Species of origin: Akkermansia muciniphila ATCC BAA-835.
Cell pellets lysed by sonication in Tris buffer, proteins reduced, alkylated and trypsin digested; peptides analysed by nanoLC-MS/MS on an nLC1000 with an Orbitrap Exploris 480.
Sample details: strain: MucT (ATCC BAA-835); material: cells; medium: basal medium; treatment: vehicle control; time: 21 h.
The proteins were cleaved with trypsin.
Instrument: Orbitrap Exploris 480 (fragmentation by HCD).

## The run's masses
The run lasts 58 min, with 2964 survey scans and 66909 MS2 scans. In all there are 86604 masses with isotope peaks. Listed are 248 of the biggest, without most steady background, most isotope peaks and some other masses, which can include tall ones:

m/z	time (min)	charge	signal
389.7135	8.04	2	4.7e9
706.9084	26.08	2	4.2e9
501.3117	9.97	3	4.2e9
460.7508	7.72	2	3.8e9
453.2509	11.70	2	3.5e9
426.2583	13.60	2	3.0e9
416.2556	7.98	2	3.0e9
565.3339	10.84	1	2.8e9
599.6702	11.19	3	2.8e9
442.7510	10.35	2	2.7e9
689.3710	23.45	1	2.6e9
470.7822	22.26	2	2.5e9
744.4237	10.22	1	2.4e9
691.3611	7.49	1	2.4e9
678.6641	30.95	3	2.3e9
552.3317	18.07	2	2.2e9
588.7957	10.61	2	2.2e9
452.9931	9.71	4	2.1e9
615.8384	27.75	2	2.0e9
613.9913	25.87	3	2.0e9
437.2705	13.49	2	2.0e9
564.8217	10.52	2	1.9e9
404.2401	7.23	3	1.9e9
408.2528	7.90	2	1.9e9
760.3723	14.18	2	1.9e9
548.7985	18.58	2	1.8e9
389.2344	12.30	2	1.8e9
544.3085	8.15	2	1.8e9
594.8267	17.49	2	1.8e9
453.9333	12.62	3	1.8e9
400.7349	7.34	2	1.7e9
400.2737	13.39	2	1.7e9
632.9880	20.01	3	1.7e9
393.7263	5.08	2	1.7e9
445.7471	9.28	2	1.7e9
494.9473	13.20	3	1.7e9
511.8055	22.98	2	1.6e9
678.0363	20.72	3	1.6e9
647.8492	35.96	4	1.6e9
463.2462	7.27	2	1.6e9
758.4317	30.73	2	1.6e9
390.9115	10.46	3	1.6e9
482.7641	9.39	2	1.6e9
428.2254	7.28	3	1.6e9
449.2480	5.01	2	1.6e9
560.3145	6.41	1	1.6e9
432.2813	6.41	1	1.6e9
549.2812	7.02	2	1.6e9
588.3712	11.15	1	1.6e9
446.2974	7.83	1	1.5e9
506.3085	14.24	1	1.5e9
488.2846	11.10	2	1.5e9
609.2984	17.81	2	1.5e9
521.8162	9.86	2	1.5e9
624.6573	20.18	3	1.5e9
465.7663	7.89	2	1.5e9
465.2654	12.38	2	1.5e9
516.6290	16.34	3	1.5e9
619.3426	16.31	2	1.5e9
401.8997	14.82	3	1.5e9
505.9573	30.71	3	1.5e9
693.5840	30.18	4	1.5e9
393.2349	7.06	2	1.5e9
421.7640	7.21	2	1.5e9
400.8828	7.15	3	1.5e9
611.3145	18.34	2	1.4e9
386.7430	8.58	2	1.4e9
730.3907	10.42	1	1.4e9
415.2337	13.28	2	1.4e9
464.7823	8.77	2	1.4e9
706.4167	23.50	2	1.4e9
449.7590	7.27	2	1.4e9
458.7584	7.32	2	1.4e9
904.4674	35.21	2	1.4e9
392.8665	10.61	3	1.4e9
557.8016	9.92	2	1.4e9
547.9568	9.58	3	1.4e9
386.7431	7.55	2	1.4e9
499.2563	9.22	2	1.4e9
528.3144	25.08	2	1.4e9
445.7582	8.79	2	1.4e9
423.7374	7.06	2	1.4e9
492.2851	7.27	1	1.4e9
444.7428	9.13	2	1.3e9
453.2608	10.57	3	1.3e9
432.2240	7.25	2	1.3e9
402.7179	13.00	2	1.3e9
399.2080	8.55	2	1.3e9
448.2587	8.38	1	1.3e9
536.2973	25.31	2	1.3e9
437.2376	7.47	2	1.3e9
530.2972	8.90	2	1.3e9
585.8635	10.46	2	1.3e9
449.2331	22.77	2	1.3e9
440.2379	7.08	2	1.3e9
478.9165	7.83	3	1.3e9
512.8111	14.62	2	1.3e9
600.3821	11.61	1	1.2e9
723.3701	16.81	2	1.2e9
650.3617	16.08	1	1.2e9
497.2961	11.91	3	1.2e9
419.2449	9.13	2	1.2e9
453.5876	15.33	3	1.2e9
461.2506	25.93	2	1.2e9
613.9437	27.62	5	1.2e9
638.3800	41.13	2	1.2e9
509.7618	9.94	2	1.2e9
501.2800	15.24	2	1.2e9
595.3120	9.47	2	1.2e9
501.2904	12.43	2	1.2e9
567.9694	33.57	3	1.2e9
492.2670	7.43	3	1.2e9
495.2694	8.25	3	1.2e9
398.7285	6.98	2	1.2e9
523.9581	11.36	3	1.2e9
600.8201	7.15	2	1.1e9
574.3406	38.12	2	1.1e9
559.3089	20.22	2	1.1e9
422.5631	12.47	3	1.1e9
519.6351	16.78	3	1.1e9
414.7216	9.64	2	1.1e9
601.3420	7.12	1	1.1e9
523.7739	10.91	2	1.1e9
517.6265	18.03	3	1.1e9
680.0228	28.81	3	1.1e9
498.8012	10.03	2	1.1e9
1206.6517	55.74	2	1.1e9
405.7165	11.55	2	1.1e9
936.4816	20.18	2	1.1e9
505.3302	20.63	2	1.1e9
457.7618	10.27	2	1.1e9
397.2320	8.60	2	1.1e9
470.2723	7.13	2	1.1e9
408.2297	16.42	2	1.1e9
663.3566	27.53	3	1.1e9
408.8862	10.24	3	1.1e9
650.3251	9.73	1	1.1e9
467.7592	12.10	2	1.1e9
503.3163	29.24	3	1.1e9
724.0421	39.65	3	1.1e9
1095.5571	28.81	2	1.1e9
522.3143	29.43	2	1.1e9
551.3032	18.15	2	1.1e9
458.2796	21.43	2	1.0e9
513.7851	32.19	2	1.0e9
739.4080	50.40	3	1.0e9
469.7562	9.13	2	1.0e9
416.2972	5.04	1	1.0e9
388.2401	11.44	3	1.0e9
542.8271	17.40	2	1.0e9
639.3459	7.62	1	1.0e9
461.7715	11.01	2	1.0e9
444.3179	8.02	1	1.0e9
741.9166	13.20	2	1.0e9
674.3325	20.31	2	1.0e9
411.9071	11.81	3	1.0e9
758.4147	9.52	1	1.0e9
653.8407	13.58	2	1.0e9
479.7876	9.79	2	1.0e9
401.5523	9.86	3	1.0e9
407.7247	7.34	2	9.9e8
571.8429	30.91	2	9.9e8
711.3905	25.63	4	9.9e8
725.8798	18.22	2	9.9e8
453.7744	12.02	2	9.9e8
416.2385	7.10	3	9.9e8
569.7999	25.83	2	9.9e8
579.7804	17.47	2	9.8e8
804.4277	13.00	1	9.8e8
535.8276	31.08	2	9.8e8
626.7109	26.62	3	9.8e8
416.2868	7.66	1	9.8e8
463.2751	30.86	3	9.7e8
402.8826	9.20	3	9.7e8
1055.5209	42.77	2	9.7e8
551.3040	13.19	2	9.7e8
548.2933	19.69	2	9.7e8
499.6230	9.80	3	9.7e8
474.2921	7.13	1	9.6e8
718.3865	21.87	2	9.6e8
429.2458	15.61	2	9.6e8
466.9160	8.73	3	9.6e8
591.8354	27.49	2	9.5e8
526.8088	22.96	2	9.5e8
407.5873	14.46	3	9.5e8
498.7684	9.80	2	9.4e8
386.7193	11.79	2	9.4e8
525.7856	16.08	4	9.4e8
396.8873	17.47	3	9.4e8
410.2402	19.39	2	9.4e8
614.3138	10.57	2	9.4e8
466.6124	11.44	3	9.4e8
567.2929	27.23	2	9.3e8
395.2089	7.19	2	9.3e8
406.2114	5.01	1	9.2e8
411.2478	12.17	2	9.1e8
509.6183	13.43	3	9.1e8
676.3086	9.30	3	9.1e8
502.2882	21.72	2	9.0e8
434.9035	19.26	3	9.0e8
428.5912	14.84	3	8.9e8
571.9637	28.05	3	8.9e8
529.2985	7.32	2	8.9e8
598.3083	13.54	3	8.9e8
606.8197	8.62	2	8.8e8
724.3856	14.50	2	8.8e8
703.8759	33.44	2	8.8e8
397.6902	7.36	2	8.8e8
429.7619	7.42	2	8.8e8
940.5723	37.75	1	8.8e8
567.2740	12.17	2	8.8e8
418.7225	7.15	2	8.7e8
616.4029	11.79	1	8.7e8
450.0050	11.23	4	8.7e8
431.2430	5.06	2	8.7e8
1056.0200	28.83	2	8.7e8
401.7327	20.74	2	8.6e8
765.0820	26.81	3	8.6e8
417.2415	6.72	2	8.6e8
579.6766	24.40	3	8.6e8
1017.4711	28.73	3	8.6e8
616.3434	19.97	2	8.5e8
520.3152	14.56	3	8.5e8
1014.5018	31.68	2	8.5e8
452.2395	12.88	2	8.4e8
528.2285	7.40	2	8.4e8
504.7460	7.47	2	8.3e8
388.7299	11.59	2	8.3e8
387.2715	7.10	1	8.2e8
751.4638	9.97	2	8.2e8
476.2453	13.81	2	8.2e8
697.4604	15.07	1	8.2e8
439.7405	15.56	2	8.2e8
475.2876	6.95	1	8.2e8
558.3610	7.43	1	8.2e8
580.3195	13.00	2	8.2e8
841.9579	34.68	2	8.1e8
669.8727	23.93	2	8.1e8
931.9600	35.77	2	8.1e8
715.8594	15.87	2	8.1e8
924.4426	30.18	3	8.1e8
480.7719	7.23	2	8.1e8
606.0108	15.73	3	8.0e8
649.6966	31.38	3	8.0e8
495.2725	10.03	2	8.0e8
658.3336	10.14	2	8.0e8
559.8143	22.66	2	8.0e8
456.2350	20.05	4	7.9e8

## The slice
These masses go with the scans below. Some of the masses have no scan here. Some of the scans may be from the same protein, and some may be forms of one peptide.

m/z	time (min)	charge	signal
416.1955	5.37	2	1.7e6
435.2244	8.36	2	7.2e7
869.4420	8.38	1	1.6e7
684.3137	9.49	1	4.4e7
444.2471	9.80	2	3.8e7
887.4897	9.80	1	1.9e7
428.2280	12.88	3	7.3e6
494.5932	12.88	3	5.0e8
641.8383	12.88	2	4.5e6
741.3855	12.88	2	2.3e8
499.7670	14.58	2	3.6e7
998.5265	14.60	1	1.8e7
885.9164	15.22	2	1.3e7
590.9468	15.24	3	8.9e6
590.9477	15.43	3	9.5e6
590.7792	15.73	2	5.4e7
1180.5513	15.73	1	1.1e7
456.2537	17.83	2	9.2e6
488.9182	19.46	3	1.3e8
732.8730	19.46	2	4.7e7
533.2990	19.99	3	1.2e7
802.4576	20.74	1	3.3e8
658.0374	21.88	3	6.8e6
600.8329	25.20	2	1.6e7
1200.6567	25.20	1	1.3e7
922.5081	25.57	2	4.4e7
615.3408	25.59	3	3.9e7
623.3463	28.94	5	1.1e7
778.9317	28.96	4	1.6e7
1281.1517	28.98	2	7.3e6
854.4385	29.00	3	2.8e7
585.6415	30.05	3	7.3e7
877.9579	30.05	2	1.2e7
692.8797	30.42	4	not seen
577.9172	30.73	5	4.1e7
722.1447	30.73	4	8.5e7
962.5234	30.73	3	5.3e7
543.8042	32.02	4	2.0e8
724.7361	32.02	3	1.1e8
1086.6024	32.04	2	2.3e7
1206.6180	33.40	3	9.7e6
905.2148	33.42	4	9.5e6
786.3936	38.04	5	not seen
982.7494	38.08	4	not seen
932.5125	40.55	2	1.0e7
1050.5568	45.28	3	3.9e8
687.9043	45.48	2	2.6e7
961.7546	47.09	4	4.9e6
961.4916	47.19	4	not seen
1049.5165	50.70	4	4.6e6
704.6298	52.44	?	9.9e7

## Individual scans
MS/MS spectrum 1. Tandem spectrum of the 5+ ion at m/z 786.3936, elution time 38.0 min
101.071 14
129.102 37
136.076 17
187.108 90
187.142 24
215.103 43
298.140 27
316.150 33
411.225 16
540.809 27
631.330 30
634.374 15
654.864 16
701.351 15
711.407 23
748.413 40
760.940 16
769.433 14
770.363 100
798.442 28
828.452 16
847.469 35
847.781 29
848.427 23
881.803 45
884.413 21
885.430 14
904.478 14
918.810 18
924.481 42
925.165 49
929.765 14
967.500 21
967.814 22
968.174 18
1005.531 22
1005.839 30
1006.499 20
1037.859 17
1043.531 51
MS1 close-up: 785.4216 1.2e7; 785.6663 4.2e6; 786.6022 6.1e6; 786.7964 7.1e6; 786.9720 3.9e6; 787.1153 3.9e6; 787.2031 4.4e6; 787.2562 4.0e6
Interpretation: DVTLGNTVNNEQCFSSGVKEGEVVIIDGMHKVRPGAK
Estimated confidence: strong
From: Efflux transporter, RND family, MFP subunit (Amuc_2029, B2UP68)
What each peak is: 101.07 (imm Q), 129.10 (y1-H2O), 187.11 (a2), 215.10 (b2), 298.14 (b3-H2O), 316.15 (b3), 411.23 (b4-H2O), 540.81 (y10++), 654.86 (y12++), 701.35 (b7), 711.41 (y13++), 760.94 (y14++), 769.43 (y22+++), 798.44 (y23+++), 847.47 (y24+++), 881.80 (y25+++), 924.48 (y26+++), 967.50 (y27+++), 1005.53 (y28+++), 1043.53 (y29+++)

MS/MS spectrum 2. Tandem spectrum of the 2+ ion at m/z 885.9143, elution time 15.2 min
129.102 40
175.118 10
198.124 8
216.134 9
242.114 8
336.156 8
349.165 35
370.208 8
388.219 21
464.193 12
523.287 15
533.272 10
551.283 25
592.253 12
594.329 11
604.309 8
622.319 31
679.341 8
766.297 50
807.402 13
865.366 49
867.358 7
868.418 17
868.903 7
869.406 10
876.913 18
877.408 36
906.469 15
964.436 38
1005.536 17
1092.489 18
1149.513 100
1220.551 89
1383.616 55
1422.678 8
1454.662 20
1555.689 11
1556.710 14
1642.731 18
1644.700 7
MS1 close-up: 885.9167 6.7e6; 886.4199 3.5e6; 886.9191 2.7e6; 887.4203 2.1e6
Interpretation: KSTAYAGQVVC(+71.04)QDACR
Estimated confidence: strong
From: Small ribosomal subunit protein uS11 (rpsK, B2UNG4)
What each peak is: 175.12 (y1), 198.12 (b2-H2O), 216.13 (b2), 336.16 (int. TAY), 349.17 (y3), 370.21 (b4-H2O), 388.22 (b4), 464.19 (y4), 523.29 (a5), 533.27 (b5-H2O), 551.28 (b5), 592.25 (y5), 594.33 (a6), 604.31 (b6-H2O), 622.32 (b6), 679.34 (b7), 766.30 (y6), 807.40 (b8), 865.37 (y7), 876.91 (precursor-H2O++), 877.41 (precursor-NH3++), 906.47 (b9), 964.44 (y8), 1005.54 (b10), 1092.49 (y9), 1149.51 (y10), 1220.55 (y11), 1383.62 (y12), 1422.68 (b13), 1454.66 (y13), 1555.69 (y14), 1642.73 (y15)

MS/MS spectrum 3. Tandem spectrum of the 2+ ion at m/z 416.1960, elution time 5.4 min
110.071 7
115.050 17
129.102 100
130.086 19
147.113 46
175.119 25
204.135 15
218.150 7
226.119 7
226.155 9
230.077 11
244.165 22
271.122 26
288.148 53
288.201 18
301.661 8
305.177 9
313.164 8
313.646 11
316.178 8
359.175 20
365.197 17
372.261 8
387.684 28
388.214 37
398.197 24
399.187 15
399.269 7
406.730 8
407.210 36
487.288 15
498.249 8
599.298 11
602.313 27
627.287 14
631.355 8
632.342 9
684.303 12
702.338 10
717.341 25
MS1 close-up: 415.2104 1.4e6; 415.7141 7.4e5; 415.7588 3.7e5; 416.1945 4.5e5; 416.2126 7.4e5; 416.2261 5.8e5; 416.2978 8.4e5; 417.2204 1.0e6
Interpretation: GGDDDKPK
Estimated confidence: very strong
From: Small ribosomal subunit protein uS11 (rpsK, B2UNG4)
What each peak is: 115.05 (b2), 129.10 (y1-H2O), 130.09 (y1-NH3), 147.11 (y1), 226.16 (y2-H2O), 230.08 (b3), 244.17 (y2), 301.66 (y5++), 359.18 (y6++), 372.26 (y3), 387.68 (y7++), 487.29 (y4), 602.31 (y5), 717.34 (y6)

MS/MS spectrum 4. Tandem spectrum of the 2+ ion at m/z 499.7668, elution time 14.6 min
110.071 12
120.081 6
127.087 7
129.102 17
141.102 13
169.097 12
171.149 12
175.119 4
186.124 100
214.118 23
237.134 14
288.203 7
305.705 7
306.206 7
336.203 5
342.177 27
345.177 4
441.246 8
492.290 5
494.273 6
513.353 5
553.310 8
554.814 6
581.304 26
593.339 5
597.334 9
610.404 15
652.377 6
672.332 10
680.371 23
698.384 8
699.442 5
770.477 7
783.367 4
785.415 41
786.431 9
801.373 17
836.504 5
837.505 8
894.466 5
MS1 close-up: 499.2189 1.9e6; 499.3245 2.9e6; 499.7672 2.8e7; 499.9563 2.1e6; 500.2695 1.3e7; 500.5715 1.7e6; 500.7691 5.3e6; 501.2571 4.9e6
Interpretation: NVSTGVVHVS
Estimated confidence: very strong
From: Small ribosomal subunit protein uS11 (rpsK, B2UNG4)
What each peak is: 110.07 (imm H), 186.12 (a2), 214.12 (b2), 237.13 (int. VH), 336.20 (int. VVH), 342.18 (y3), 345.18 (int. VSTG), 441.25 (y4), 597.33 (y6), 680.37 (y7-H2O), 698.38 (y7), 785.42 (y8)

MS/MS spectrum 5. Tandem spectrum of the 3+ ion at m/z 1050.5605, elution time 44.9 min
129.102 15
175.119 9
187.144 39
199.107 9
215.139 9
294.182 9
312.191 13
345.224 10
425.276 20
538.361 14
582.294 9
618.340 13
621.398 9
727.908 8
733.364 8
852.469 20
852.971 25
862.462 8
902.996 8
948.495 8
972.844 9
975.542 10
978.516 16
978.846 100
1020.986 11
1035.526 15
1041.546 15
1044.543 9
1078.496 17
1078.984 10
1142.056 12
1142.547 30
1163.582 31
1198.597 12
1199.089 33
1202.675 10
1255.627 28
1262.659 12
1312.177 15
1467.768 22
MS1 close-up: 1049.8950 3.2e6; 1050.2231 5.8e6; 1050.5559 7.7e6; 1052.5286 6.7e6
Interpretation: no confident match
Some peaks fit a peptide that may have been co-isolated: TIPTLLIIKDGEIMDTMVGASSKDAIMQR, charge 3, m/z 1049.89; its peaks: 175.12 (y1), 215.14 (b2), 312.19 (b3), 618.34 (y5), 733.36 (y6), 948.50 (y8), 1035.53 (y9), 1163.58 (y11), 1262.66 (y12)

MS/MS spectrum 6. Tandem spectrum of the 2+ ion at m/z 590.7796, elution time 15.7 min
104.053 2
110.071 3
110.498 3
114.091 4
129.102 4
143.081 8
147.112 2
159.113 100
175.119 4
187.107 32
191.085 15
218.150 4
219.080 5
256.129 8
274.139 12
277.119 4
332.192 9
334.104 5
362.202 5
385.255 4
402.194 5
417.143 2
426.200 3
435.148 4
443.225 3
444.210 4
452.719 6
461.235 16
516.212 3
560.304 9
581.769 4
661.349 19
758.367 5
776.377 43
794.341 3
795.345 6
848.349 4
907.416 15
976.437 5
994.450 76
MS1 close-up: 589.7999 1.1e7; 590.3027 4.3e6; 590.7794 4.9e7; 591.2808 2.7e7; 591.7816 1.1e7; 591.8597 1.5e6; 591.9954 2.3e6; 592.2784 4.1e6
Interpretation: SVSMDTVENAK
Estimated confidence: very strong
From: Efflux transporter, RND family, MFP subunit (Amuc_2029, B2UP68)
What each peak is: 104.05 (imm M), 129.10 (y1-H2O), 147.11 (y1), 159.11 (a2), 187.11 (b2), 191.09 (int. SM-CO), 218.15 (y2), 219.08 (int. SM), 256.13 (b3-H2O), 274.14 (b3), 332.19 (y3), 334.10 (int. SMD), 443.23 (y4-H2O), 444.21 (y4-NH3), 461.24 (y4), 560.30 (y5), 581.77 (precursor-H2O++), 661.35 (y6), 758.37 (y7-H2O), 776.38 (y7), 907.42 (y8), 976.44 (y9-H2O), 994.45 (y9)

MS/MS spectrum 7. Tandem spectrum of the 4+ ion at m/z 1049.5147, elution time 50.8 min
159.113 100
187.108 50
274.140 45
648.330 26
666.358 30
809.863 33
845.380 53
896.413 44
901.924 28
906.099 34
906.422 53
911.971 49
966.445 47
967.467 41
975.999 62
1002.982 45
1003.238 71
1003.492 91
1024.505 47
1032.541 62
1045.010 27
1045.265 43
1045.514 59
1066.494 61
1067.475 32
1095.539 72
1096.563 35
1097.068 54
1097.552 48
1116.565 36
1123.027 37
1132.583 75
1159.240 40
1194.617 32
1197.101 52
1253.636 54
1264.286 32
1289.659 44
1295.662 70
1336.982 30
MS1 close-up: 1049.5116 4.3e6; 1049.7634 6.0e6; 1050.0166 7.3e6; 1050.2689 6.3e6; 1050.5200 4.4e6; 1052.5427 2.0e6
Interpretation: SVSMDTVENAKSTMHALEAEIQSANAAITVAKDDLNYTR
Estimated confidence: very strong
From: Efflux transporter, RND family, MFP subunit (Amuc_2029, B2UP68)
What each peak is: 159.11 (a2), 187.11 (b2), 274.14 (b3), 648.33 (y11++), 666.36 (y5), 809.86 (b15++), 845.38 (b16++), 896.41 (y7), 901.92 (b17++), 906.10 (b26+++), 911.97 (y17++), 966.45 (b18++), 967.47 (b28+++), 976.00 (y18++), 1002.98 (y37++++), 1003.24 (y37++++ isotope), 1003.49 (y37++++ 2nd isotope), 1024.51 (y8), 1032.54 (y19++), 1045.01 (precursor-H2O++++), 1045.27 (precursor-NH3++++), 1045.51 (precursor-NH3++++ isotope), 1066.49 (b20++), 1095.54 (y9), 1097.07 (y20++), 1123.03 (b21++), 1132.58 (y21++), 1159.24 (y32+++), 1194.62 (y10), 1197.10 (y22++), 1253.64 (y23++), 1264.29 (y35+++), 1295.66 (y11), 1336.98 (y37+++)

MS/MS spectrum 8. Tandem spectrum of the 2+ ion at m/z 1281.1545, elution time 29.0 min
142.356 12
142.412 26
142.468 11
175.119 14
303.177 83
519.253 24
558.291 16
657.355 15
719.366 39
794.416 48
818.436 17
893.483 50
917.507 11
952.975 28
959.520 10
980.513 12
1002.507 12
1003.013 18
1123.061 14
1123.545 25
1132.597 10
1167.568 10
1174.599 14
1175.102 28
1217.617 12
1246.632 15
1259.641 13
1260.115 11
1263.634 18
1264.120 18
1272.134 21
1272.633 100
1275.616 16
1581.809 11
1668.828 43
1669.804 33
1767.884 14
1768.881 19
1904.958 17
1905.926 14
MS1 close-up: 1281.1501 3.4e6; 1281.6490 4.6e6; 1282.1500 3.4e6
Interpretation: NVSTGVVHVSSTFNNTVVTVTDQR
Estimated confidence: very strong
From: Small ribosomal subunit protein uS11 (rpsK, B2UNG4)
What each peak is: 175.12 (y1), 303.18 (y2), 519.25 (y4), 558.29 (b6), 657.36 (b7), 719.37 (y6), 794.42 (b8), 818.44 (y7), 893.48 (b9), 917.51 (y8), 952.98 (y17++), 980.51 (b10), 1002.51 (y18++), 1003.01 (y18++ isotope), 1132.60 (y10), 1174.60 (y22++), 1175.10 (y22++ isotope), 1246.63 (y11), 1272.13 (precursor-H2O++), 1272.63 (precursor-NH3++), 1581.81 (y14), 1668.83 (y15), 1767.88 (y16), 1768.88 (y16 isotope), 1904.96 (y17)

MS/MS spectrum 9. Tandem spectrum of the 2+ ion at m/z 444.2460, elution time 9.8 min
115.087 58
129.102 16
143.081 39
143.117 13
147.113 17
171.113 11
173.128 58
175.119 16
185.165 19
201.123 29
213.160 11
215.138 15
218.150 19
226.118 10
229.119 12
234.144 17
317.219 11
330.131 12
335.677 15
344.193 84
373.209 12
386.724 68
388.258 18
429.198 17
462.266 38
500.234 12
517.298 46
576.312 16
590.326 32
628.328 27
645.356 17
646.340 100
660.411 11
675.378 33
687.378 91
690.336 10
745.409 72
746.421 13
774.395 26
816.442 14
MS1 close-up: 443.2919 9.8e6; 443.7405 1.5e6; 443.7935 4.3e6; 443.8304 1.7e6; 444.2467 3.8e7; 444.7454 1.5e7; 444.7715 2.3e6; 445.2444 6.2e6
Interpretation: AAVEEAVAK
Estimated confidence: very strong
From: Efflux transporter, RND family, MFP subunit (Amuc_2029, B2UP68)
What each peak is: 115.09 (a2), 129.10 (y1-H2O), 143.08 (b2), 143.12 (int. AV-CO), 147.11 (y1), 171.11 (int. AV), 201.12 (y2-NH3), 218.15 (y2), 229.12 (int. VE), 317.22 (y3), 330.13 (int. EEA), 373.21 (y7++), 388.26 (y4), 429.20 (int. AVEE), 500.23 (b5), 517.30 (y5), 628.33 (y6-H2O), 646.34 (y6), 745.41 (y7), 816.44 (y8)

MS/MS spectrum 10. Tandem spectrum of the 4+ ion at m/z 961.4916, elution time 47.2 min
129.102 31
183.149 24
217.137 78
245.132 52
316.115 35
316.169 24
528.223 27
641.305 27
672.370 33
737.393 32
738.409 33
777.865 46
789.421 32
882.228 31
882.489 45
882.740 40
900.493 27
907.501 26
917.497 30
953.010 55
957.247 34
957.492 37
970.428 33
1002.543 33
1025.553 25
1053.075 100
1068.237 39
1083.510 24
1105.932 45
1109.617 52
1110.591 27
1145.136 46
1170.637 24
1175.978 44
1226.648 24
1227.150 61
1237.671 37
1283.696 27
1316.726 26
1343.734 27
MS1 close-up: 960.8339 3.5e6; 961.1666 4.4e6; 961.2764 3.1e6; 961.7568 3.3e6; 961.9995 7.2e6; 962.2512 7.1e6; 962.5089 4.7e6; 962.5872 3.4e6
Interpretation: STMHALEAEIQSANAAITVAKDDLNYTRLTAPITGR
Estimated confidence: strong
From: Efflux transporter, RND family, MFP subunit (Amuc_2029, B2UP68)
What each peak is: 528.22 (b5), 641.31 (b6), 738.41 (y13++), 777.87 (b15++), 917.50 (y16++), 953.01 (y17++), 957.25 (precursor-NH3++++), 957.49 (precursor-NH3++++ isotope), 970.43 (b9), 1002.54 (y18++), 1053.08 (y19++), 1068.24 (y30+++), 1083.51 (b10), 1105.93 (y31+++), 1109.62 (y20++), 1145.14 (y21++), 1237.67 (y23++), 1316.73 (y25++)

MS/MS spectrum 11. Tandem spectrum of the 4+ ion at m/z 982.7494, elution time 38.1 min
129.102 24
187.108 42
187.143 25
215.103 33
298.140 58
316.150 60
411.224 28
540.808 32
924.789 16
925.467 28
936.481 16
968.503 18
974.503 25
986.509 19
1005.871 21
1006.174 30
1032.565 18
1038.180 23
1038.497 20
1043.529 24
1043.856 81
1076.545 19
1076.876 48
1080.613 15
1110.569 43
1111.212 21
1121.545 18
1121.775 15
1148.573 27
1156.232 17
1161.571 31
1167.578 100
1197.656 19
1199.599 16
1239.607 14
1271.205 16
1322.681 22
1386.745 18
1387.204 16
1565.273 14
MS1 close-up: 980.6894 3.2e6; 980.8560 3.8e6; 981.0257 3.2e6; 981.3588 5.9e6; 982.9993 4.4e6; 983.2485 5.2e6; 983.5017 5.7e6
Same neutral mass as scan 1, at another charge and at about the same time. The peaks in common include that scan's b2, b3, y10++ and y29+++.
Interpretation: DVTLGNTVNNEQCFSSGVKEGEVVIIDGMHKVRPGAK
Estimated confidence: weak
From: Efflux transporter, RND family, MFP subunit (Amuc_2029, B2UP68), if the peptide is right
What each peak is: 129.10 (y1-H2O), 187.11 (a2), 215.10 (b2), 298.14 (b3-H2O), 316.15 (b3), 411.22 (b4-H2O), 540.81 (y10++), 1043.53 (y29+++), 1043.86 (y29+++ isotope), 1076.55 (y30+++), 1076.88 (y30+++ isotope), 1080.61 (y10)

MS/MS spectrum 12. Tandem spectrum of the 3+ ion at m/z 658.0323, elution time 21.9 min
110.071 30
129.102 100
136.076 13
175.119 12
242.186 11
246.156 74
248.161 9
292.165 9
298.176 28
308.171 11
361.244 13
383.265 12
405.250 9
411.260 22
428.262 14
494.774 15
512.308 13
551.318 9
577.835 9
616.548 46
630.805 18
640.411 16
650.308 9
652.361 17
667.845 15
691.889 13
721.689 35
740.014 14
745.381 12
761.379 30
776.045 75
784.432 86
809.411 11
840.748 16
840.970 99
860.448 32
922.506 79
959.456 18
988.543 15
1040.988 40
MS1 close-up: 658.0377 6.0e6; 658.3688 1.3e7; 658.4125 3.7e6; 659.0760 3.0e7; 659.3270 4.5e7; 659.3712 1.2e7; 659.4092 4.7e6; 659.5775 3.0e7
Interpretation: KYIGQVEAIDRVTVQPR
Estimated confidence: strong
From: Efflux transporter, RND family, MFP subunit (Amuc_2029, B2UP68)
What each peak is: 136.08 (imm Y), 175.12 (y1), 292.17 (b2), 405.25 (b3), 428.26 (y7++), 577.84 (y10++), 652.36 (precursor-NH3+++), 691.89 (y12++), 784.43 (y14++), 840.97 (y15++), 922.51 (y16++)

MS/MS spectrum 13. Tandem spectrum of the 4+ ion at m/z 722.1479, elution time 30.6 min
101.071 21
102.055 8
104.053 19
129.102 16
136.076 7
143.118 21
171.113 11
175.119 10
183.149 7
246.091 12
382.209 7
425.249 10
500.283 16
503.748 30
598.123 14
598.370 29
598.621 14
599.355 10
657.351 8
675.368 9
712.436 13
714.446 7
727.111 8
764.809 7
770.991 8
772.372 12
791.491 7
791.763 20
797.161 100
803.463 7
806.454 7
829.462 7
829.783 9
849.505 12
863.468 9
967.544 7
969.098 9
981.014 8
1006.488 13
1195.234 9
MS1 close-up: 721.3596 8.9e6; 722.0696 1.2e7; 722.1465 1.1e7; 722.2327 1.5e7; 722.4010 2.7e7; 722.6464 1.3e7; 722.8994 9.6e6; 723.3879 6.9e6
Interpretation: AVQTIGIEITSIKDVTPIPHN(+0.98)GCRPPK
Estimated confidence: strong
From: Small ribosomal subunit protein uS11 (rpsK, B2UNG4)
What each peak is: 101.07 (imm Q), 102.06 (imm E), 129.10 (y1-H2O), 143.12 (a2), 171.11 (b2), 382.21 (b4-H2O), 503.75 (y9++), 657.35 (y6), 772.37 (y7), 791.76 (y22+++), 829.46 (y23+++), 981.01 (y18++), 1006.49 (y9)

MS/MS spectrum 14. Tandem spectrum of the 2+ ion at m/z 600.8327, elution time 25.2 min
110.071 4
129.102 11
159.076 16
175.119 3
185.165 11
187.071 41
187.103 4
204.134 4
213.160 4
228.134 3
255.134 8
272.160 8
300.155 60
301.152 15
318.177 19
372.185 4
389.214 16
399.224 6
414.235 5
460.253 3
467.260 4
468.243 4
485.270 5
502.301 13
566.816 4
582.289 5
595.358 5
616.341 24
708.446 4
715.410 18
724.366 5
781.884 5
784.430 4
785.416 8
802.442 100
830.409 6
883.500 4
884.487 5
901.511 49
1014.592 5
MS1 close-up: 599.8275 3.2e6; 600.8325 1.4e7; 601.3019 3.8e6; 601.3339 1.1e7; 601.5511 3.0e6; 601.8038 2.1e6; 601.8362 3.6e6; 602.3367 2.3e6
Interpretation: DALVSVNLANGK
Estimated confidence: very strong
From: Efflux transporter, RND family, MFP subunit (Amuc_2029, B2UP68)
What each peak is: 129.10 (y1-H2O), 159.08 (a2), 185.17 (int. LV-CO), 187.07 (b2), 204.13 (y2), 213.16 (int. LV), 228.13 (int. NL), 272.16 (a3), 300.16 (b3), 301.15 (y3-NH3), 318.18 (y3), 372.19 (y4-NH3), 389.21 (y4), 399.22 (b4), 414.24 (int. SVNL), 468.24 (b5-H2O), 485.27 (y5-NH3), 502.30 (y5), 616.34 (y6), 715.41 (y7), 784.43 (y8-H2O), 785.42 (y8-NH3), 802.44 (y8), 884.49 (y9-NH3), 901.51 (y9), 1014.59 (y10)

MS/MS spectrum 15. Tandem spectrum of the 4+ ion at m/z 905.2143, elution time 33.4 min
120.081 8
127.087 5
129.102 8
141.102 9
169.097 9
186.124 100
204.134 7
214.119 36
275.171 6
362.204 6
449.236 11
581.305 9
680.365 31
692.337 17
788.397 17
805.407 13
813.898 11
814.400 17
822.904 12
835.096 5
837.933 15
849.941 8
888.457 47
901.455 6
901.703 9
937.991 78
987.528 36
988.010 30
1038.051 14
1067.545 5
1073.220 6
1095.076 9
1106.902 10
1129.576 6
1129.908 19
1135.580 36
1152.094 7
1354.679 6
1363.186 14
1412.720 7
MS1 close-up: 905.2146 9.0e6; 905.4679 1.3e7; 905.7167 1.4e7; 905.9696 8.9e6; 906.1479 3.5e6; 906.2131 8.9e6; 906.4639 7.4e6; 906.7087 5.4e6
Interpretation: NVSTGVVHVSSTFNNTVVTVTDQRGNVIGWSSAGK
Estimated confidence: very strong
From: Small ribosomal subunit protein uS11 (rpsK, B2UNG4)
What each peak is: 120.08 (imm F), 129.10 (y1-H2O), 186.12 (a2), 204.13 (y2), 214.12 (b2), 275.17 (y3), 362.20 (y4), 449.24 (y5), 680.37 (y13++), 692.34 (y7), 788.40 (y15++), 813.90 (b16-H2O++), 814.40 (b16-NH3++), 822.90 (b16++), 837.93 (y16++), 888.46 (y17++), 937.99 (y18++), 987.53 (y19++), 1038.05 (y20++), 1067.55 (b11), 1095.08 (y21++), 1135.58 (y33+++), 1152.09 (y22++), 1354.68 (y26-NH3++), 1363.19 (y26++), 1412.72 (y27++)

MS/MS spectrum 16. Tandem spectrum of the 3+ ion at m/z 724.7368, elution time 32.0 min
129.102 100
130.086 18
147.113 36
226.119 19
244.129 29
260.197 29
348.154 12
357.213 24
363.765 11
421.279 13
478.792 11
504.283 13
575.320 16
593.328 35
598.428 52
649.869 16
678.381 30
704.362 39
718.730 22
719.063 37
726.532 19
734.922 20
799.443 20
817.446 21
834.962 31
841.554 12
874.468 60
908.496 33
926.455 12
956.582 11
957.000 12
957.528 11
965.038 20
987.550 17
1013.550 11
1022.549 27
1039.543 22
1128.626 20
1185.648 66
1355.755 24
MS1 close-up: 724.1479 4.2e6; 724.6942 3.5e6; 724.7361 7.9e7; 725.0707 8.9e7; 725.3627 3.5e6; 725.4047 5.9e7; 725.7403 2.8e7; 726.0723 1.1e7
Interpretation: KDIFAELGLGGDDDKPKILK
Estimated confidence: very strong
From: Small ribosomal subunit protein uS11 (rpsK, B2UNG4)
What each peak is: 129.10 (y1-H2O), 130.09 (y1-NH3), 147.11 (y1), 226.12 (b2-H2O), 244.13 (b2), 260.20 (y2), 348.15 (int. FAE), 357.21 (b3), 363.77 (y6++), 421.28 (y7++), 478.79 (y8++), 504.28 (b4), 575.32 (b5), 593.33 (y11++), 598.43 (y5), 649.87 (y12++), 678.38 (y13++), 704.36 (b6), 718.73 (precursor-H2O+++), 719.06 (precursor-NH3+++), 734.92 (y14++), 799.44 (y15++), 817.45 (b7), 834.96 (y16++), 841.55 (y7), 874.47 (b8), 908.50 (y17++), 956.58 (y8), 957.00 (b18++), 965.04 (y18++), 987.55 (b9), 1013.55 (b19++), 1022.55 (y19++), 1128.63 (y10), 1185.65 (y11), 1355.76 (y13)

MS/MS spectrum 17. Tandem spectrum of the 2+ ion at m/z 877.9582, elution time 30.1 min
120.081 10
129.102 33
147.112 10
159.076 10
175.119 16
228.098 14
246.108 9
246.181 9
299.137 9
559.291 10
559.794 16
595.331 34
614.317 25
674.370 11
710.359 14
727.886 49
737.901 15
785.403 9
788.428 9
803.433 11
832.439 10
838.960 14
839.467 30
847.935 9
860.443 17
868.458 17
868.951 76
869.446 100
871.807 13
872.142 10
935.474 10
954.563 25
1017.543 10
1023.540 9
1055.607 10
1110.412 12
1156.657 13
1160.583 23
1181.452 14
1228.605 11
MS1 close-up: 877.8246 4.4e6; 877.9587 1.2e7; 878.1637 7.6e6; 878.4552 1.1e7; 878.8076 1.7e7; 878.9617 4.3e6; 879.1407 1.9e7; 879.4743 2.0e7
Interpretation: KGDLLFEIEDTRYR
Estimated confidence: very strong
From: Efflux transporter, RND family, MFP subunit (Amuc_2029, B2UP68)
What each peak is: 120.08 (imm F), 175.12 (y1), 595.33 (y4), 710.36 (y5), 727.89 (y11++), 785.40 (y12++), 803.43 (b7), 868.95 (precursor-H2O++), 869.45 (precursor-NH3++), 1160.58 (b10), 1228.61 (y9)
Another precursor seems to contribute: DVRNYLAGKLTDKTTPAEALQVVK, charge 3, m/z 877.49; its peaks: 147.11 (y1), 246.18 (y2), 954.56 (y9), 1017.54 (b9), 1055.61 (y10), 1156.66 (y11)

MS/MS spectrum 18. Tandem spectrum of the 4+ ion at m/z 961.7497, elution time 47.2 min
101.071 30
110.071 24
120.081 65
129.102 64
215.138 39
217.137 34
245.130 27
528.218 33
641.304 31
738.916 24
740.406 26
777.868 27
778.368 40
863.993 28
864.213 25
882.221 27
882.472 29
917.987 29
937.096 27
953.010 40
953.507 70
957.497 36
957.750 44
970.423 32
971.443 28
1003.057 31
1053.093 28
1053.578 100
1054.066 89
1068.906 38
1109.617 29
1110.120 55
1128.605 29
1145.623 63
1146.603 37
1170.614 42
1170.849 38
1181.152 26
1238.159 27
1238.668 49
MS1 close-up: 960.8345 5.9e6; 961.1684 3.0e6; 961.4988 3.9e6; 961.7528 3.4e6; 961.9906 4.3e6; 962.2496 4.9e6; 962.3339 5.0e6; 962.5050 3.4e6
Against scan 10, the neutral mass is about 1.03 Da heavier. Recurring here: that scan's b5, b6, b9 and b15++. Moved by the same mass, divided by the ion's charge: scan 10's y13++ to 738.92, y17++ to 953.51, y18++ to 1003.06, y19++ to 1053.58, y20++ to 1110.12.
Interpretation: STMHALEAEIQSANAAITVAKDDLN(+0.98)YTRLTAPITGR
Estimated confidence: moderate
From: Efflux transporter, RND family, MFP subunit (Amuc_2029, B2UP68), if the peptide is right
What each peak is: 101.07 (imm Q), 110.07 (imm H), 215.14 (int. IT), 528.22 (b5), 641.30 (b6), 738.92 (y13++), 740.41 (y20+++), 777.87 (b15++), 778.37 (b15++ isotope), 917.99 (y16++), 953.51 (y17++), 957.50 (precursor-NH3++++), 957.75 (precursor-NH3++++ isotope), 970.42 (b9), 1003.06 (y18++), 1053.58 (y19++), 1110.12 (y20++), 1145.62 (y21++), 1181.15 (y22++), 1238.16 (y23++), 1238.67 (y23++ isotope)

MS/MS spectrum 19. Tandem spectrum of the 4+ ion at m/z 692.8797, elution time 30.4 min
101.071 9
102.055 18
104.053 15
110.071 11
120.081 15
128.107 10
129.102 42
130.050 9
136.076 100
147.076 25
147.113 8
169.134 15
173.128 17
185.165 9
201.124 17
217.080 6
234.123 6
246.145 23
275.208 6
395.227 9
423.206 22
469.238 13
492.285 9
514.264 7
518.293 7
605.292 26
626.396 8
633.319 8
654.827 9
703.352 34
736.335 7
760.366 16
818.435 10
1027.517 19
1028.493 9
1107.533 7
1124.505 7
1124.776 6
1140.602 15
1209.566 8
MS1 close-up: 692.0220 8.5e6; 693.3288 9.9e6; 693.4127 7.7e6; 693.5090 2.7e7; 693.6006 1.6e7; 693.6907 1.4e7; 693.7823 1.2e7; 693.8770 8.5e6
Interpretation: no peptide assigned

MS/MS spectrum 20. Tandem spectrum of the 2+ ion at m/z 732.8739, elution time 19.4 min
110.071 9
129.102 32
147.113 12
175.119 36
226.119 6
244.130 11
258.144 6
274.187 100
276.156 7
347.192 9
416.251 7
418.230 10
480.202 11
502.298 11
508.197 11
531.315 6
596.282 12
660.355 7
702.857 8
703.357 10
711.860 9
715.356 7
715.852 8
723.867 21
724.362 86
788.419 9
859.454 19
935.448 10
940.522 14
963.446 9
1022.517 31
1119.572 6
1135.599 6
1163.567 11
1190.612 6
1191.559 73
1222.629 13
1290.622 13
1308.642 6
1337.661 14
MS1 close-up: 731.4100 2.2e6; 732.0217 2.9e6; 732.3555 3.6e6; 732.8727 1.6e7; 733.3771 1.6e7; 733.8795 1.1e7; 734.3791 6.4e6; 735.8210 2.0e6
Interpretation: (-17.03)-QAMGHGLREVEVR
Estimated confidence: strong
From: Small ribosomal subunit protein uS11 (rpsK, B2UNG4)
What each peak is: 110.07 (imm H), 175.12 (y1), 274.19 (y2), 480.20 (a5), 502.30 (y4), 508.20 (b5), 596.28 (b11++), 723.87 (precursor-H2O++), 724.36 (precursor-NH3++), 935.45 (a9), 940.52 (y8-NH3), 963.45 (b9), 1163.57 (a11), 1191.56 (b11), 1290.62 (b12)

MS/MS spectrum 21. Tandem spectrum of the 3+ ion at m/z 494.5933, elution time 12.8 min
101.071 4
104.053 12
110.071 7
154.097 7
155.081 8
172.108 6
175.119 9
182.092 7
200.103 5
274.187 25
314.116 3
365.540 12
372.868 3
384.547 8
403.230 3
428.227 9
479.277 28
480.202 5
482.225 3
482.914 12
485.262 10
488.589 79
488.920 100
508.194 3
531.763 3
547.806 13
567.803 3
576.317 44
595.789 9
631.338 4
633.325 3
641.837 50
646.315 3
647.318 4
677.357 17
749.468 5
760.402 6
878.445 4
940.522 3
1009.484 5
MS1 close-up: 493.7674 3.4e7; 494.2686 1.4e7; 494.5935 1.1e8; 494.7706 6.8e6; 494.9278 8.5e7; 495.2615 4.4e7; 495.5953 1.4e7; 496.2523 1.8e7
Interpretation: QAMGHGLREVEVR
Estimated confidence: very strong
From: Small ribosomal subunit protein uS11 (rpsK, B2UNG4)
What each peak is: 101.07 (a1), 104.05 (imm M), 110.07 (imm H), 172.11 (a2), 175.12 (y1), 182.09 (b2-H2O), 200.10 (b2), 274.19 (y2), 314.12 (b3-NH3), 384.55 (y10+++), 403.23 (y3), 428.23 (y11+++), 479.28 (y8++), 482.23 (b9-NH3++), 488.59 (precursor-H2O+++), 488.92 (precursor-NH3+++), 508.19 (b5-NH3), 531.76 (b10-NH3++), 547.81 (y9++), 567.80 (y10-NH3++), 576.32 (y10++), 595.79 (b11-H2O++), 631.34 (y5), 633.33 (y11-NH3++), 641.84 (y11++), 677.36 (y12++), 940.52 (y8-NH3)

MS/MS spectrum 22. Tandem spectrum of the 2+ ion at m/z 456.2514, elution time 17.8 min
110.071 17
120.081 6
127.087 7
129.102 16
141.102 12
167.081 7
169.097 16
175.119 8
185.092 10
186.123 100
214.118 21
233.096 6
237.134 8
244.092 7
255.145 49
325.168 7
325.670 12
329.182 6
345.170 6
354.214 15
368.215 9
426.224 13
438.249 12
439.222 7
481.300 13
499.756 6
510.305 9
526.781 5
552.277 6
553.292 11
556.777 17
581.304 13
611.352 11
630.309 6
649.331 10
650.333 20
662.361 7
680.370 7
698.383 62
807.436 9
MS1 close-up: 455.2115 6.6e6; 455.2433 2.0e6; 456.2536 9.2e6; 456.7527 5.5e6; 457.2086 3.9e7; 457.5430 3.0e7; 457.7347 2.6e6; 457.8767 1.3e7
Compared with scan 4, the neutral mass is about 87.03 Da lighter. The peaks in common include that scan's b2. Shifted by that mass: scan 4's y3 to 255.15 (y2 here), y4 to 354.21 (y3 here), y6 to 510.31 (y5 here), y7 to 611.35 (y6 here), y8 to 698.38 (y7 here).
Interpretation: NVSTGVVHV
Estimated confidence: very strong
From: Small ribosomal subunit protein uS11 (rpsK, B2UNG4)
What each peak is: 110.07 (imm H), 186.12 (a2), 214.12 (b2), 237.13 (y2-H2O), 255.15 (y2), 354.21 (y3), 510.31 (y5), 611.35 (y6), 680.37 (y7-H2O), 698.38 (y7)

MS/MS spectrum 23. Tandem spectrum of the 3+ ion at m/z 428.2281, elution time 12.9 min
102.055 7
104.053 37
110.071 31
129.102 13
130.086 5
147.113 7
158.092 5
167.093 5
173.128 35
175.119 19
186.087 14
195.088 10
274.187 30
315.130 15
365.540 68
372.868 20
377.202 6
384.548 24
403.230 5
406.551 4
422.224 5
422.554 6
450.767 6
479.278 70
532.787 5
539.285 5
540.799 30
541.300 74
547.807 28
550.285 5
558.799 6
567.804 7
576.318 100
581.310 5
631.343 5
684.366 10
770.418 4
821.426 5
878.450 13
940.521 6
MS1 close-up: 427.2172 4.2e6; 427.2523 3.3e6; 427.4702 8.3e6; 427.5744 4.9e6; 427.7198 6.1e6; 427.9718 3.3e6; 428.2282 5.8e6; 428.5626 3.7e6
Against scan 21, the neutral mass is about 199.10 Da lighter. The two peak together, so the shorter may have broken off the longer in the ion source. Shared peaks include that scan's y1, y2, y3, y5, y8++, y9++, y10++ and y10+++.
Interpretation: MGHGLREVEVR
Estimated confidence: very strong
From: Small ribosomal subunit protein uS11 (rpsK, B2UNG4)
What each peak is: 102.06 (imm E), 104.05 (imm M), 110.07 (imm H), 158.09 (y1-NH3), 167.09 (int. GH-CO), 175.12 (y1), 195.09 (int. GH), 274.19 (y2), 365.54 (y9+++), 384.55 (y10+++), 403.23 (y3), 422.22 (precursor-H2O+++), 422.55 (precursor-NH3+++), 450.77 (y7++), 479.28 (y8++), 547.81 (y9++), 567.80 (y10-NH3++), 576.32 (y10++), 631.34 (y5), 770.42 (y6-NH3), 940.52 (y8-NH3)

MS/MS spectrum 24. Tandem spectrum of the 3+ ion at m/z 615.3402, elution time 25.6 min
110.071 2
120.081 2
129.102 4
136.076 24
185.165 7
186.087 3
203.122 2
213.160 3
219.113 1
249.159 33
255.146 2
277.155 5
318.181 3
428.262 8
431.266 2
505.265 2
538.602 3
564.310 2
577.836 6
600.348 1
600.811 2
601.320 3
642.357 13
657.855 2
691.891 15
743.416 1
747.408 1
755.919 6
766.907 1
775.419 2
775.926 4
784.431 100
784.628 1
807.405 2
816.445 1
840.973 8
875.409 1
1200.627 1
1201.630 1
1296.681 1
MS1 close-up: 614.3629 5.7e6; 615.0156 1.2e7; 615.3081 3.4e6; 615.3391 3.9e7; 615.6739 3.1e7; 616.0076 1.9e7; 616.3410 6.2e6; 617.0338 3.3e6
Against scan 12, this peptide measures about 128.08 Da lighter. Shared peaks include scan 12's y7++, y10++, y12++, y14++ and y15++.
Interpretation: YIGQVEAIDRVTVQPR
Estimated confidence: very strong
From: Efflux transporter, RND family, MFP subunit (Amuc_2029, B2UP68)
What each peak is: 136.08 (imm Y), 186.09 (int. GQ), 249.16 (a2), 255.15 (y2-NH3), 277.16 (b2), 428.26 (y7++), 577.84 (y10++), 600.35 (y5), 642.36 (y11++), 691.89 (y12++), 747.41 (y13-NH3++), 755.92 (y13++), 775.42 (y14-H2O++), 775.93 (y14-NH3++), 784.43 (y14++), 840.97 (y15++)

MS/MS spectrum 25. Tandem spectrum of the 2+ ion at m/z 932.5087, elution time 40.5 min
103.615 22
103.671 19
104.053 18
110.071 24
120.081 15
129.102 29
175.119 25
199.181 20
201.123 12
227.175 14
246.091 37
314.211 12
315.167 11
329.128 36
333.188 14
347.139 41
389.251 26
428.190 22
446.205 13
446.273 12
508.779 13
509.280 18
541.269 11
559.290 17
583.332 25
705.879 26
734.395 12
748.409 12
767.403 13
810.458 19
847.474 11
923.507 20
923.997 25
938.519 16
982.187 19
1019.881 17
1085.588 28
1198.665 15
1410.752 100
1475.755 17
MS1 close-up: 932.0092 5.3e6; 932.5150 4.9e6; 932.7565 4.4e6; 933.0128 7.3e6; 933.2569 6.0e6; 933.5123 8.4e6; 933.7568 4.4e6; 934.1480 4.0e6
Interpretation: no peptide assigned

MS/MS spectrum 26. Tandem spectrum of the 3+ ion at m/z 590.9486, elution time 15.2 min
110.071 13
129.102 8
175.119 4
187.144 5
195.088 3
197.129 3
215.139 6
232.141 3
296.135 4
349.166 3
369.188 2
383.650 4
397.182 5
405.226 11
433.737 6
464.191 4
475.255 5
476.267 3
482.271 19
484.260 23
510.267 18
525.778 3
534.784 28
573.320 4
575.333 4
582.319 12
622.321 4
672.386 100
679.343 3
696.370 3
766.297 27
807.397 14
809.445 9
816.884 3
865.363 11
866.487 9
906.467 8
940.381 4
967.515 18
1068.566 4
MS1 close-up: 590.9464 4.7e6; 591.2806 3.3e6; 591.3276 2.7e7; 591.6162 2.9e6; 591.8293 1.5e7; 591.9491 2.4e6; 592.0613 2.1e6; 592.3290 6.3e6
The same neutral mass as scan 2, in a different charge state and at about the same time. The peaks in common include scan 2's b7, b8, b9, y1, y3, y4, y6 and y7.
Interpretation: KSTAYAGQVVC(+71.04)QDACR
Estimated confidence: moderate
From: Small ribosomal subunit protein uS11 (rpsK, B2UNG4), if the peptide is right
What each peak is: 175.12 (y1), 349.17 (y3), 383.65 (y6++), 464.19 (y4), 622.32 (b6), 679.34 (b7), 766.30 (y6), 807.40 (b8), 865.36 (y7), 906.47 (b9)

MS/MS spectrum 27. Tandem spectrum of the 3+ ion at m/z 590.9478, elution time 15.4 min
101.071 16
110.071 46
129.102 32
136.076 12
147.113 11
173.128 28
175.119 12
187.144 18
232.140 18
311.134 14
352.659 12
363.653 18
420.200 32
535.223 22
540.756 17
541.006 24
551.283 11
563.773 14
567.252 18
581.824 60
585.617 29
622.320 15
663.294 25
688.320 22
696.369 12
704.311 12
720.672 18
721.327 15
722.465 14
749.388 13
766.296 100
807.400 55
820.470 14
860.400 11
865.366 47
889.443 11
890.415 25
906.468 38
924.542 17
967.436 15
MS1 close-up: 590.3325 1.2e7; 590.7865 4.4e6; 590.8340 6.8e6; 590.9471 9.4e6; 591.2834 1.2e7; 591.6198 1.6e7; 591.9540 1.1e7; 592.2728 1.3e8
Same neutral mass as scan 2, at another charge and at about the same time. A modification may sit on another residue here, which would move the fragments between the two sites. The peaks in common include that scan's b5, b6, b8, b9, y1, y6 and y7.
Interpretation: KSTAYAGQVVCQDAC(+71.04)R
Estimated confidence: moderate
From: Small ribosomal subunit protein uS11 (rpsK, B2UNG4), if the peptide is right
What each peak is: 101.07 (imm Q), 136.08 (imm Y), 175.12 (y1), 420.20 (y3), 551.28 (b5), 622.32 (b6), 663.29 (y5), 766.30 (y6), 807.40 (b8), 865.37 (y7), 889.44 (b9-NH3), 906.47 (b9)

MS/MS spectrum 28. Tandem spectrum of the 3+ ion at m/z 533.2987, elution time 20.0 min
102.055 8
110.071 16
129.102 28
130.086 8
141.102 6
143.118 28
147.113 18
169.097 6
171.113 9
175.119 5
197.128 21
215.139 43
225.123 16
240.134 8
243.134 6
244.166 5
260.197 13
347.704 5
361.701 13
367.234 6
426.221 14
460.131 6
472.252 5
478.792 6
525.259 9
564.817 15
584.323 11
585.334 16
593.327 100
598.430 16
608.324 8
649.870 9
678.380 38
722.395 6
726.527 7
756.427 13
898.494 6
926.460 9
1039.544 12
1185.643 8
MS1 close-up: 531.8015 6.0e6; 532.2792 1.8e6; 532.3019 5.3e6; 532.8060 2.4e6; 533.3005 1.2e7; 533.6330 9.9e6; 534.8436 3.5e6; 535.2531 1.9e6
Compared with scan 16, this peptide measures about 574.31 Da lighter. Shared peaks include scan 16's y1, y2, y5, y8++, y11, y11++, y12++ and y13++. Moved by the same mass: that scan's b7 to 243.13 (b2 here).
Interpretation: ELGLGGDDDKPKILK
Estimated confidence: very strong
From: Small ribosomal subunit protein uS11 (rpsK, B2UNG4)
What each peak is: 102.06 (a1), 129.10 (y1-H2O), 130.09 (y1-NH3), 143.12 (int. LG-CO), 147.11 (y1), 171.11 (int. LG), 215.14 (a2), 225.12 (b2-H2O), 243.13 (b2), 260.20 (y2), 478.79 (y8++), 564.82 (y10++), 584.32 (y11-H2O++), 593.33 (y11++), 598.43 (y5), 649.87 (y12++), 678.38 (y13++), 726.53 (y6), 1185.64 (y11)

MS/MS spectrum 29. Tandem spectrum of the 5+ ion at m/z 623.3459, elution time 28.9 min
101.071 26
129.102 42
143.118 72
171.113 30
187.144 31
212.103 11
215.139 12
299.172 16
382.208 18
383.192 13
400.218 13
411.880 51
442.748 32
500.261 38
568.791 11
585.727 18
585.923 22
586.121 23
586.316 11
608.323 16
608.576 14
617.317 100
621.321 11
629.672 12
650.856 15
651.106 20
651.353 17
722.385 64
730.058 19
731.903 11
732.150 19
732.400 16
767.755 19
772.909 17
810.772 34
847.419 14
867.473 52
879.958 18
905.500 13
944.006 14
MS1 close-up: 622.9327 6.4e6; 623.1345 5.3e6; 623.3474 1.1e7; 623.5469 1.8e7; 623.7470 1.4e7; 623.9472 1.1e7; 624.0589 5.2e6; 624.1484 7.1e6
Relative to scan 13, this peptide measures about 227.13 Da heavier. Recurring here: scan 13's b2. Moved by the same mass, divided by the ion's charge: scan 13's y9++ to 617.32 (y11++ here), y22+++ to 867.47 (y24+++ here).
Interpretation: AVQTIGIEITSIKDVTPIPHN(+0.98)GCRPPKAR
Estimated confidence: strong
From: Small ribosomal subunit protein uS11 (rpsK, B2UNG4)
What each peak is: 101.07 (imm Q), 143.12 (a2), 171.11 (b2), 187.14 (int. TI-CO), 215.14 (int. TI), 299.17 (b3), 382.21 (b4-H2O), 383.19 (b4-NH3), 400.22 (b4), 411.88 (y11+++), 442.75 (y8++), 500.26 (y9++), 568.79 (y10++), 617.32 (y11++), 629.67 (y17+++), 722.39 (y13++), 730.06 (y20+++), 767.76 (y21+++), 772.91 (y14++), 810.77 (y22+++), 867.47 (y24+++), 879.96 (y16++), 944.01 (y17++)

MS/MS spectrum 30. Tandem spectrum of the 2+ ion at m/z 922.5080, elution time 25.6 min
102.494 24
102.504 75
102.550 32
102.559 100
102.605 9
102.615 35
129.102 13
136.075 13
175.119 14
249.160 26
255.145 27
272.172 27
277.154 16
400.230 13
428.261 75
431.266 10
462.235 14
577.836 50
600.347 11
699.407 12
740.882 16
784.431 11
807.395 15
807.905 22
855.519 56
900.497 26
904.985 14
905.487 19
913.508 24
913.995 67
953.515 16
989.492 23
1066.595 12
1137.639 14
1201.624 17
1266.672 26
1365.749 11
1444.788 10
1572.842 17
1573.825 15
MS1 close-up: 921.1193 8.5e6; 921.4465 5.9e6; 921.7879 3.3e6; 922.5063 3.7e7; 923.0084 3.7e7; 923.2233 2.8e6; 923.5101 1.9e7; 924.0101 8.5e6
Same neutral mass as scan 24, in a different charge state and at about the same time. Recurring here: that scan's b2, y5, y10++ and y14++.
Interpretation: YIGQVEAIDRVTVQPR
Estimated confidence: very strong
From: Efflux transporter, RND family, MFP subunit (Amuc_2029, B2UP68)
What each peak is: 136.08 (imm Y), 175.12 (y1), 249.16 (a2), 255.15 (y2-NH3), 272.17 (y2), 277.15 (b2), 400.23 (y3), 462.24 (b4), 577.84 (y10++), 600.35 (y5), 784.43 (y14++), 855.52 (y7), 913.51 (precursor-H2O++), 914.00 (precursor-NH3++), 953.52 (y8-NH3), 989.49 (b9), 1066.60 (y9-NH3), 1137.64 (y10-NH3), 1266.67 (y11-NH3), 1365.75 (y12-NH3), 1444.79 (b13), 1572.84 (b14)

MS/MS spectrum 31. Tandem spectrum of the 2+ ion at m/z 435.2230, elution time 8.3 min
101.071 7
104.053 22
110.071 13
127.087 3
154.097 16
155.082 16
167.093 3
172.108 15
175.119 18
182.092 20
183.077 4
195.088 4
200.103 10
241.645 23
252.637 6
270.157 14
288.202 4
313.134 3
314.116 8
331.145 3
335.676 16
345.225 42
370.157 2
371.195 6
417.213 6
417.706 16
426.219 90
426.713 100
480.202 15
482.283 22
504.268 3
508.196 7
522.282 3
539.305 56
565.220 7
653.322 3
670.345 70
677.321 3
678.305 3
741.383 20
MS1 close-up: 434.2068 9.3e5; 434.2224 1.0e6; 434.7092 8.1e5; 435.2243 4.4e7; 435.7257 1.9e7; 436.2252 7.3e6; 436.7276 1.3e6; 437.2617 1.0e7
Compared with scan 21, the neutral mass is about 612.33 Da lighter. Recurring here: that scan's b2 and y1. Shifted by that mass, divided by the ion's charge: that scan's y9++ to 241.65 (y4++ here), y10++ to 270.16 (y5++ here), y11++ to 335.68 (y6++ here), y12++ to 371.20 (y7++ here).
Interpretation: QAMGHGLR
Estimated confidence: very strong
From: Small ribosomal subunit protein uS11 (rpsK, B2UNG4)
What each peak is: 101.07 (a1), 104.05 (imm M), 110.07 (imm H), 167.09 (int. GH-CO), 172.11 (a2), 175.12 (y1), 182.09 (b2-H2O), 183.08 (b2-NH3), 195.09 (int. GH), 200.10 (b2), 241.65 (y4++), 270.16 (y5++), 288.20 (y2), 313.13 (b3-H2O), 314.12 (b3-NH3), 331.15 (b3), 335.68 (y6++), 345.23 (y3), 370.16 (b4-H2O), 371.20 (y7++), 426.22 (precursor-H2O++), 426.71 (precursor-NH3++), 482.28 (y4), 508.20 (b5-NH3), 522.28 (y5-NH3), 539.31 (y5), 565.22 (b6-NH3), 653.32 (y6-NH3), 670.35 (y6), 677.32 (b7-H2O), 678.31 (b7-NH3), 741.38 (y7)

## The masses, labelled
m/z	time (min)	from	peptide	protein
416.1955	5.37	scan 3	GGDDDKPK	rpsK
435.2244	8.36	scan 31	QAMGHGLR	rpsK
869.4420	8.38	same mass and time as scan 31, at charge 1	QAMGHGLR	rpsK
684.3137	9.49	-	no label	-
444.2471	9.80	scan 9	AAVEEAVAK	Efflux transporter, RND family, MFP subunit (B2UP68)
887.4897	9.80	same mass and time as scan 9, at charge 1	AAVEEAVAK	Efflux transporter, RND family, MFP subunit (B2UP68)
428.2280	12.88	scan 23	MGHGLREVEVR	rpsK
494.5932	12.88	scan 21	QAMGHGLREVEVR	rpsK
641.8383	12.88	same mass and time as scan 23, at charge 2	MGHGLREVEVR	rpsK
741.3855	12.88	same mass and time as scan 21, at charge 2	QAMGHGLREVEVR	rpsK
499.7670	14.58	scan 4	NVSTGVVHVS	rpsK
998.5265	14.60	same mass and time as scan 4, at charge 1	NVSTGVVHVS	rpsK
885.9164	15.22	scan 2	KSTAYAGQVVC(+71.04)QDACR	rpsK
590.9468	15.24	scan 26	KSTAYAGQVVC(+71.04)QDACR (uncertain)	rpsK, if the peptide is right
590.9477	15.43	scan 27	KSTAYAGQVVCQDAC(+71.04)R (uncertain)	rpsK, if the peptide is right
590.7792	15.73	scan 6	SVSMDTVENAK	Efflux transporter, RND family, MFP subunit (B2UP68)
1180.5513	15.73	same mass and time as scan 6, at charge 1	SVSMDTVENAK	Efflux transporter, RND family, MFP subunit (B2UP68)
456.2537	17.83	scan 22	NVSTGVVHV	rpsK
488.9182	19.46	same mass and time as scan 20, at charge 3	(-17.03)-QAMGHGLREVEVR	rpsK
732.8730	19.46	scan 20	(-17.03)-QAMGHGLREVEVR	rpsK
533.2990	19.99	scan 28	ELGLGGDDDKPKILK	rpsK
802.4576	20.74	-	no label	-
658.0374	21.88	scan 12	KYIGQVEAIDRVTVQPR	Efflux transporter, RND family, MFP subunit (B2UP68)
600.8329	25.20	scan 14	DALVSVNLANGK	Efflux transporter, RND family, MFP subunit (B2UP68)
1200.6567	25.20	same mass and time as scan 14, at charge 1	DALVSVNLANGK	Efflux transporter, RND family, MFP subunit (B2UP68)
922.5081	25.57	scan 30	YIGQVEAIDRVTVQPR	Efflux transporter, RND family, MFP subunit (B2UP68)
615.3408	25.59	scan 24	YIGQVEAIDRVTVQPR	Efflux transporter, RND family, MFP subunit (B2UP68)
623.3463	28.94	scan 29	AVQTIGIEITSIKDVTPIPHN(+0.98)GCRPPKAR	rpsK
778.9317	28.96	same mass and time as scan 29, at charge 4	AVQTIGIEITSIKDVTPIPHN(+0.98)GCRPPKAR	rpsK
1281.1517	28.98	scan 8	NVSTGVVHVSSTFNNTVVTVTDQR	rpsK
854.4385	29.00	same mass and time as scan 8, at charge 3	NVSTGVVHVSSTFNNTVVTVTDQR	rpsK
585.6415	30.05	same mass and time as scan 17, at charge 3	KGDLLFEIEDTRYR	Efflux transporter, RND family, MFP subunit (B2UP68)
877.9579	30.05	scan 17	KGDLLFEIEDTRYR	Efflux transporter, RND family, MFP subunit (B2UP68)
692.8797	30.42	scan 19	no label	-
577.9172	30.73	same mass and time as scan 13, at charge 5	AVQTIGIEITSIKDVTPIPHN(+0.98)GCRPPK	rpsK
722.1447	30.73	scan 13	AVQTIGIEITSIKDVTPIPHN(+0.98)GCRPPK	rpsK
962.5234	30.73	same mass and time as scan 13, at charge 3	AVQTIGIEITSIKDVTPIPHN(+0.98)GCRPPK	rpsK
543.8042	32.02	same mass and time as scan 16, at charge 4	KDIFAELGLGGDDDKPKILK	rpsK
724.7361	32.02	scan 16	KDIFAELGLGGDDDKPKILK	rpsK
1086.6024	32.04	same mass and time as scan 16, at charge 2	KDIFAELGLGGDDDKPKILK	rpsK
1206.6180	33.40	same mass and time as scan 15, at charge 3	NVSTGVVHVSSTFNNTVVTVTDQRGNVIGWSSAGK	rpsK
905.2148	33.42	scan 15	NVSTGVVHVSSTFNNTVVTVTDQRGNVIGWSSAGK	rpsK
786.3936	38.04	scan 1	DVTLGNTVNNEQCFSSGVKEGEVVIIDGMHKVRPGAK	Efflux transporter, RND family, MFP subunit (B2UP68)
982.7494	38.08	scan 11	DVTLGNTVNNEQCFSSGVKEGEVVIIDGMHKVRPGAK (uncertain)	Efflux transporter, RND family, MFP subunit (B2UP68), if the peptide is right
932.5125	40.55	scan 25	no label	-
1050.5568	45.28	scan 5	no label	-
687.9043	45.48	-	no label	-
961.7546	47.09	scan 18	STMHALEAEIQSANAAITVAKDDLN(+0.98)YTRLTAPITGR (uncertain)	Efflux transporter, RND family, MFP subunit (B2UP68), if the peptide is right
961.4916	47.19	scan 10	STMHALEAEIQSANAAITVAKDDLNYTRLTAPITGR	Efflux transporter, RND family, MFP subunit (B2UP68)
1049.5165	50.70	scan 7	SVSMDTVENAKSTMHALEAEIQSANAAITVAKDDLNYTR	Efflux transporter, RND family, MFP subunit (B2UP68)
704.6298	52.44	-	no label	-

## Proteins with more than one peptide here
- Scans 1, 6, 7, 9, 10, 12, 14, 17, 24 and 30: 9 peptides of Efflux transporter, RND family, MFP subunit (Amuc_2029, B2UP68). These scans cover residues 59-75, 93-115, 141-187, 239-250 and 333-369 of its 378 residues. Scans 11 and 18 may belong here too.
- Scans 2, 3, 4, 8, 13, 15, 16, 20, 21, 22, 23, 28, 29 and 31: 13 peptides of Small ribosomal subunit protein uS11 (rpsK, B2UNG4). These scans cover residues 44-63, 69-103, 111-139 and 153-181 of its 183 residues. Scans 26 and 27 may belong here too.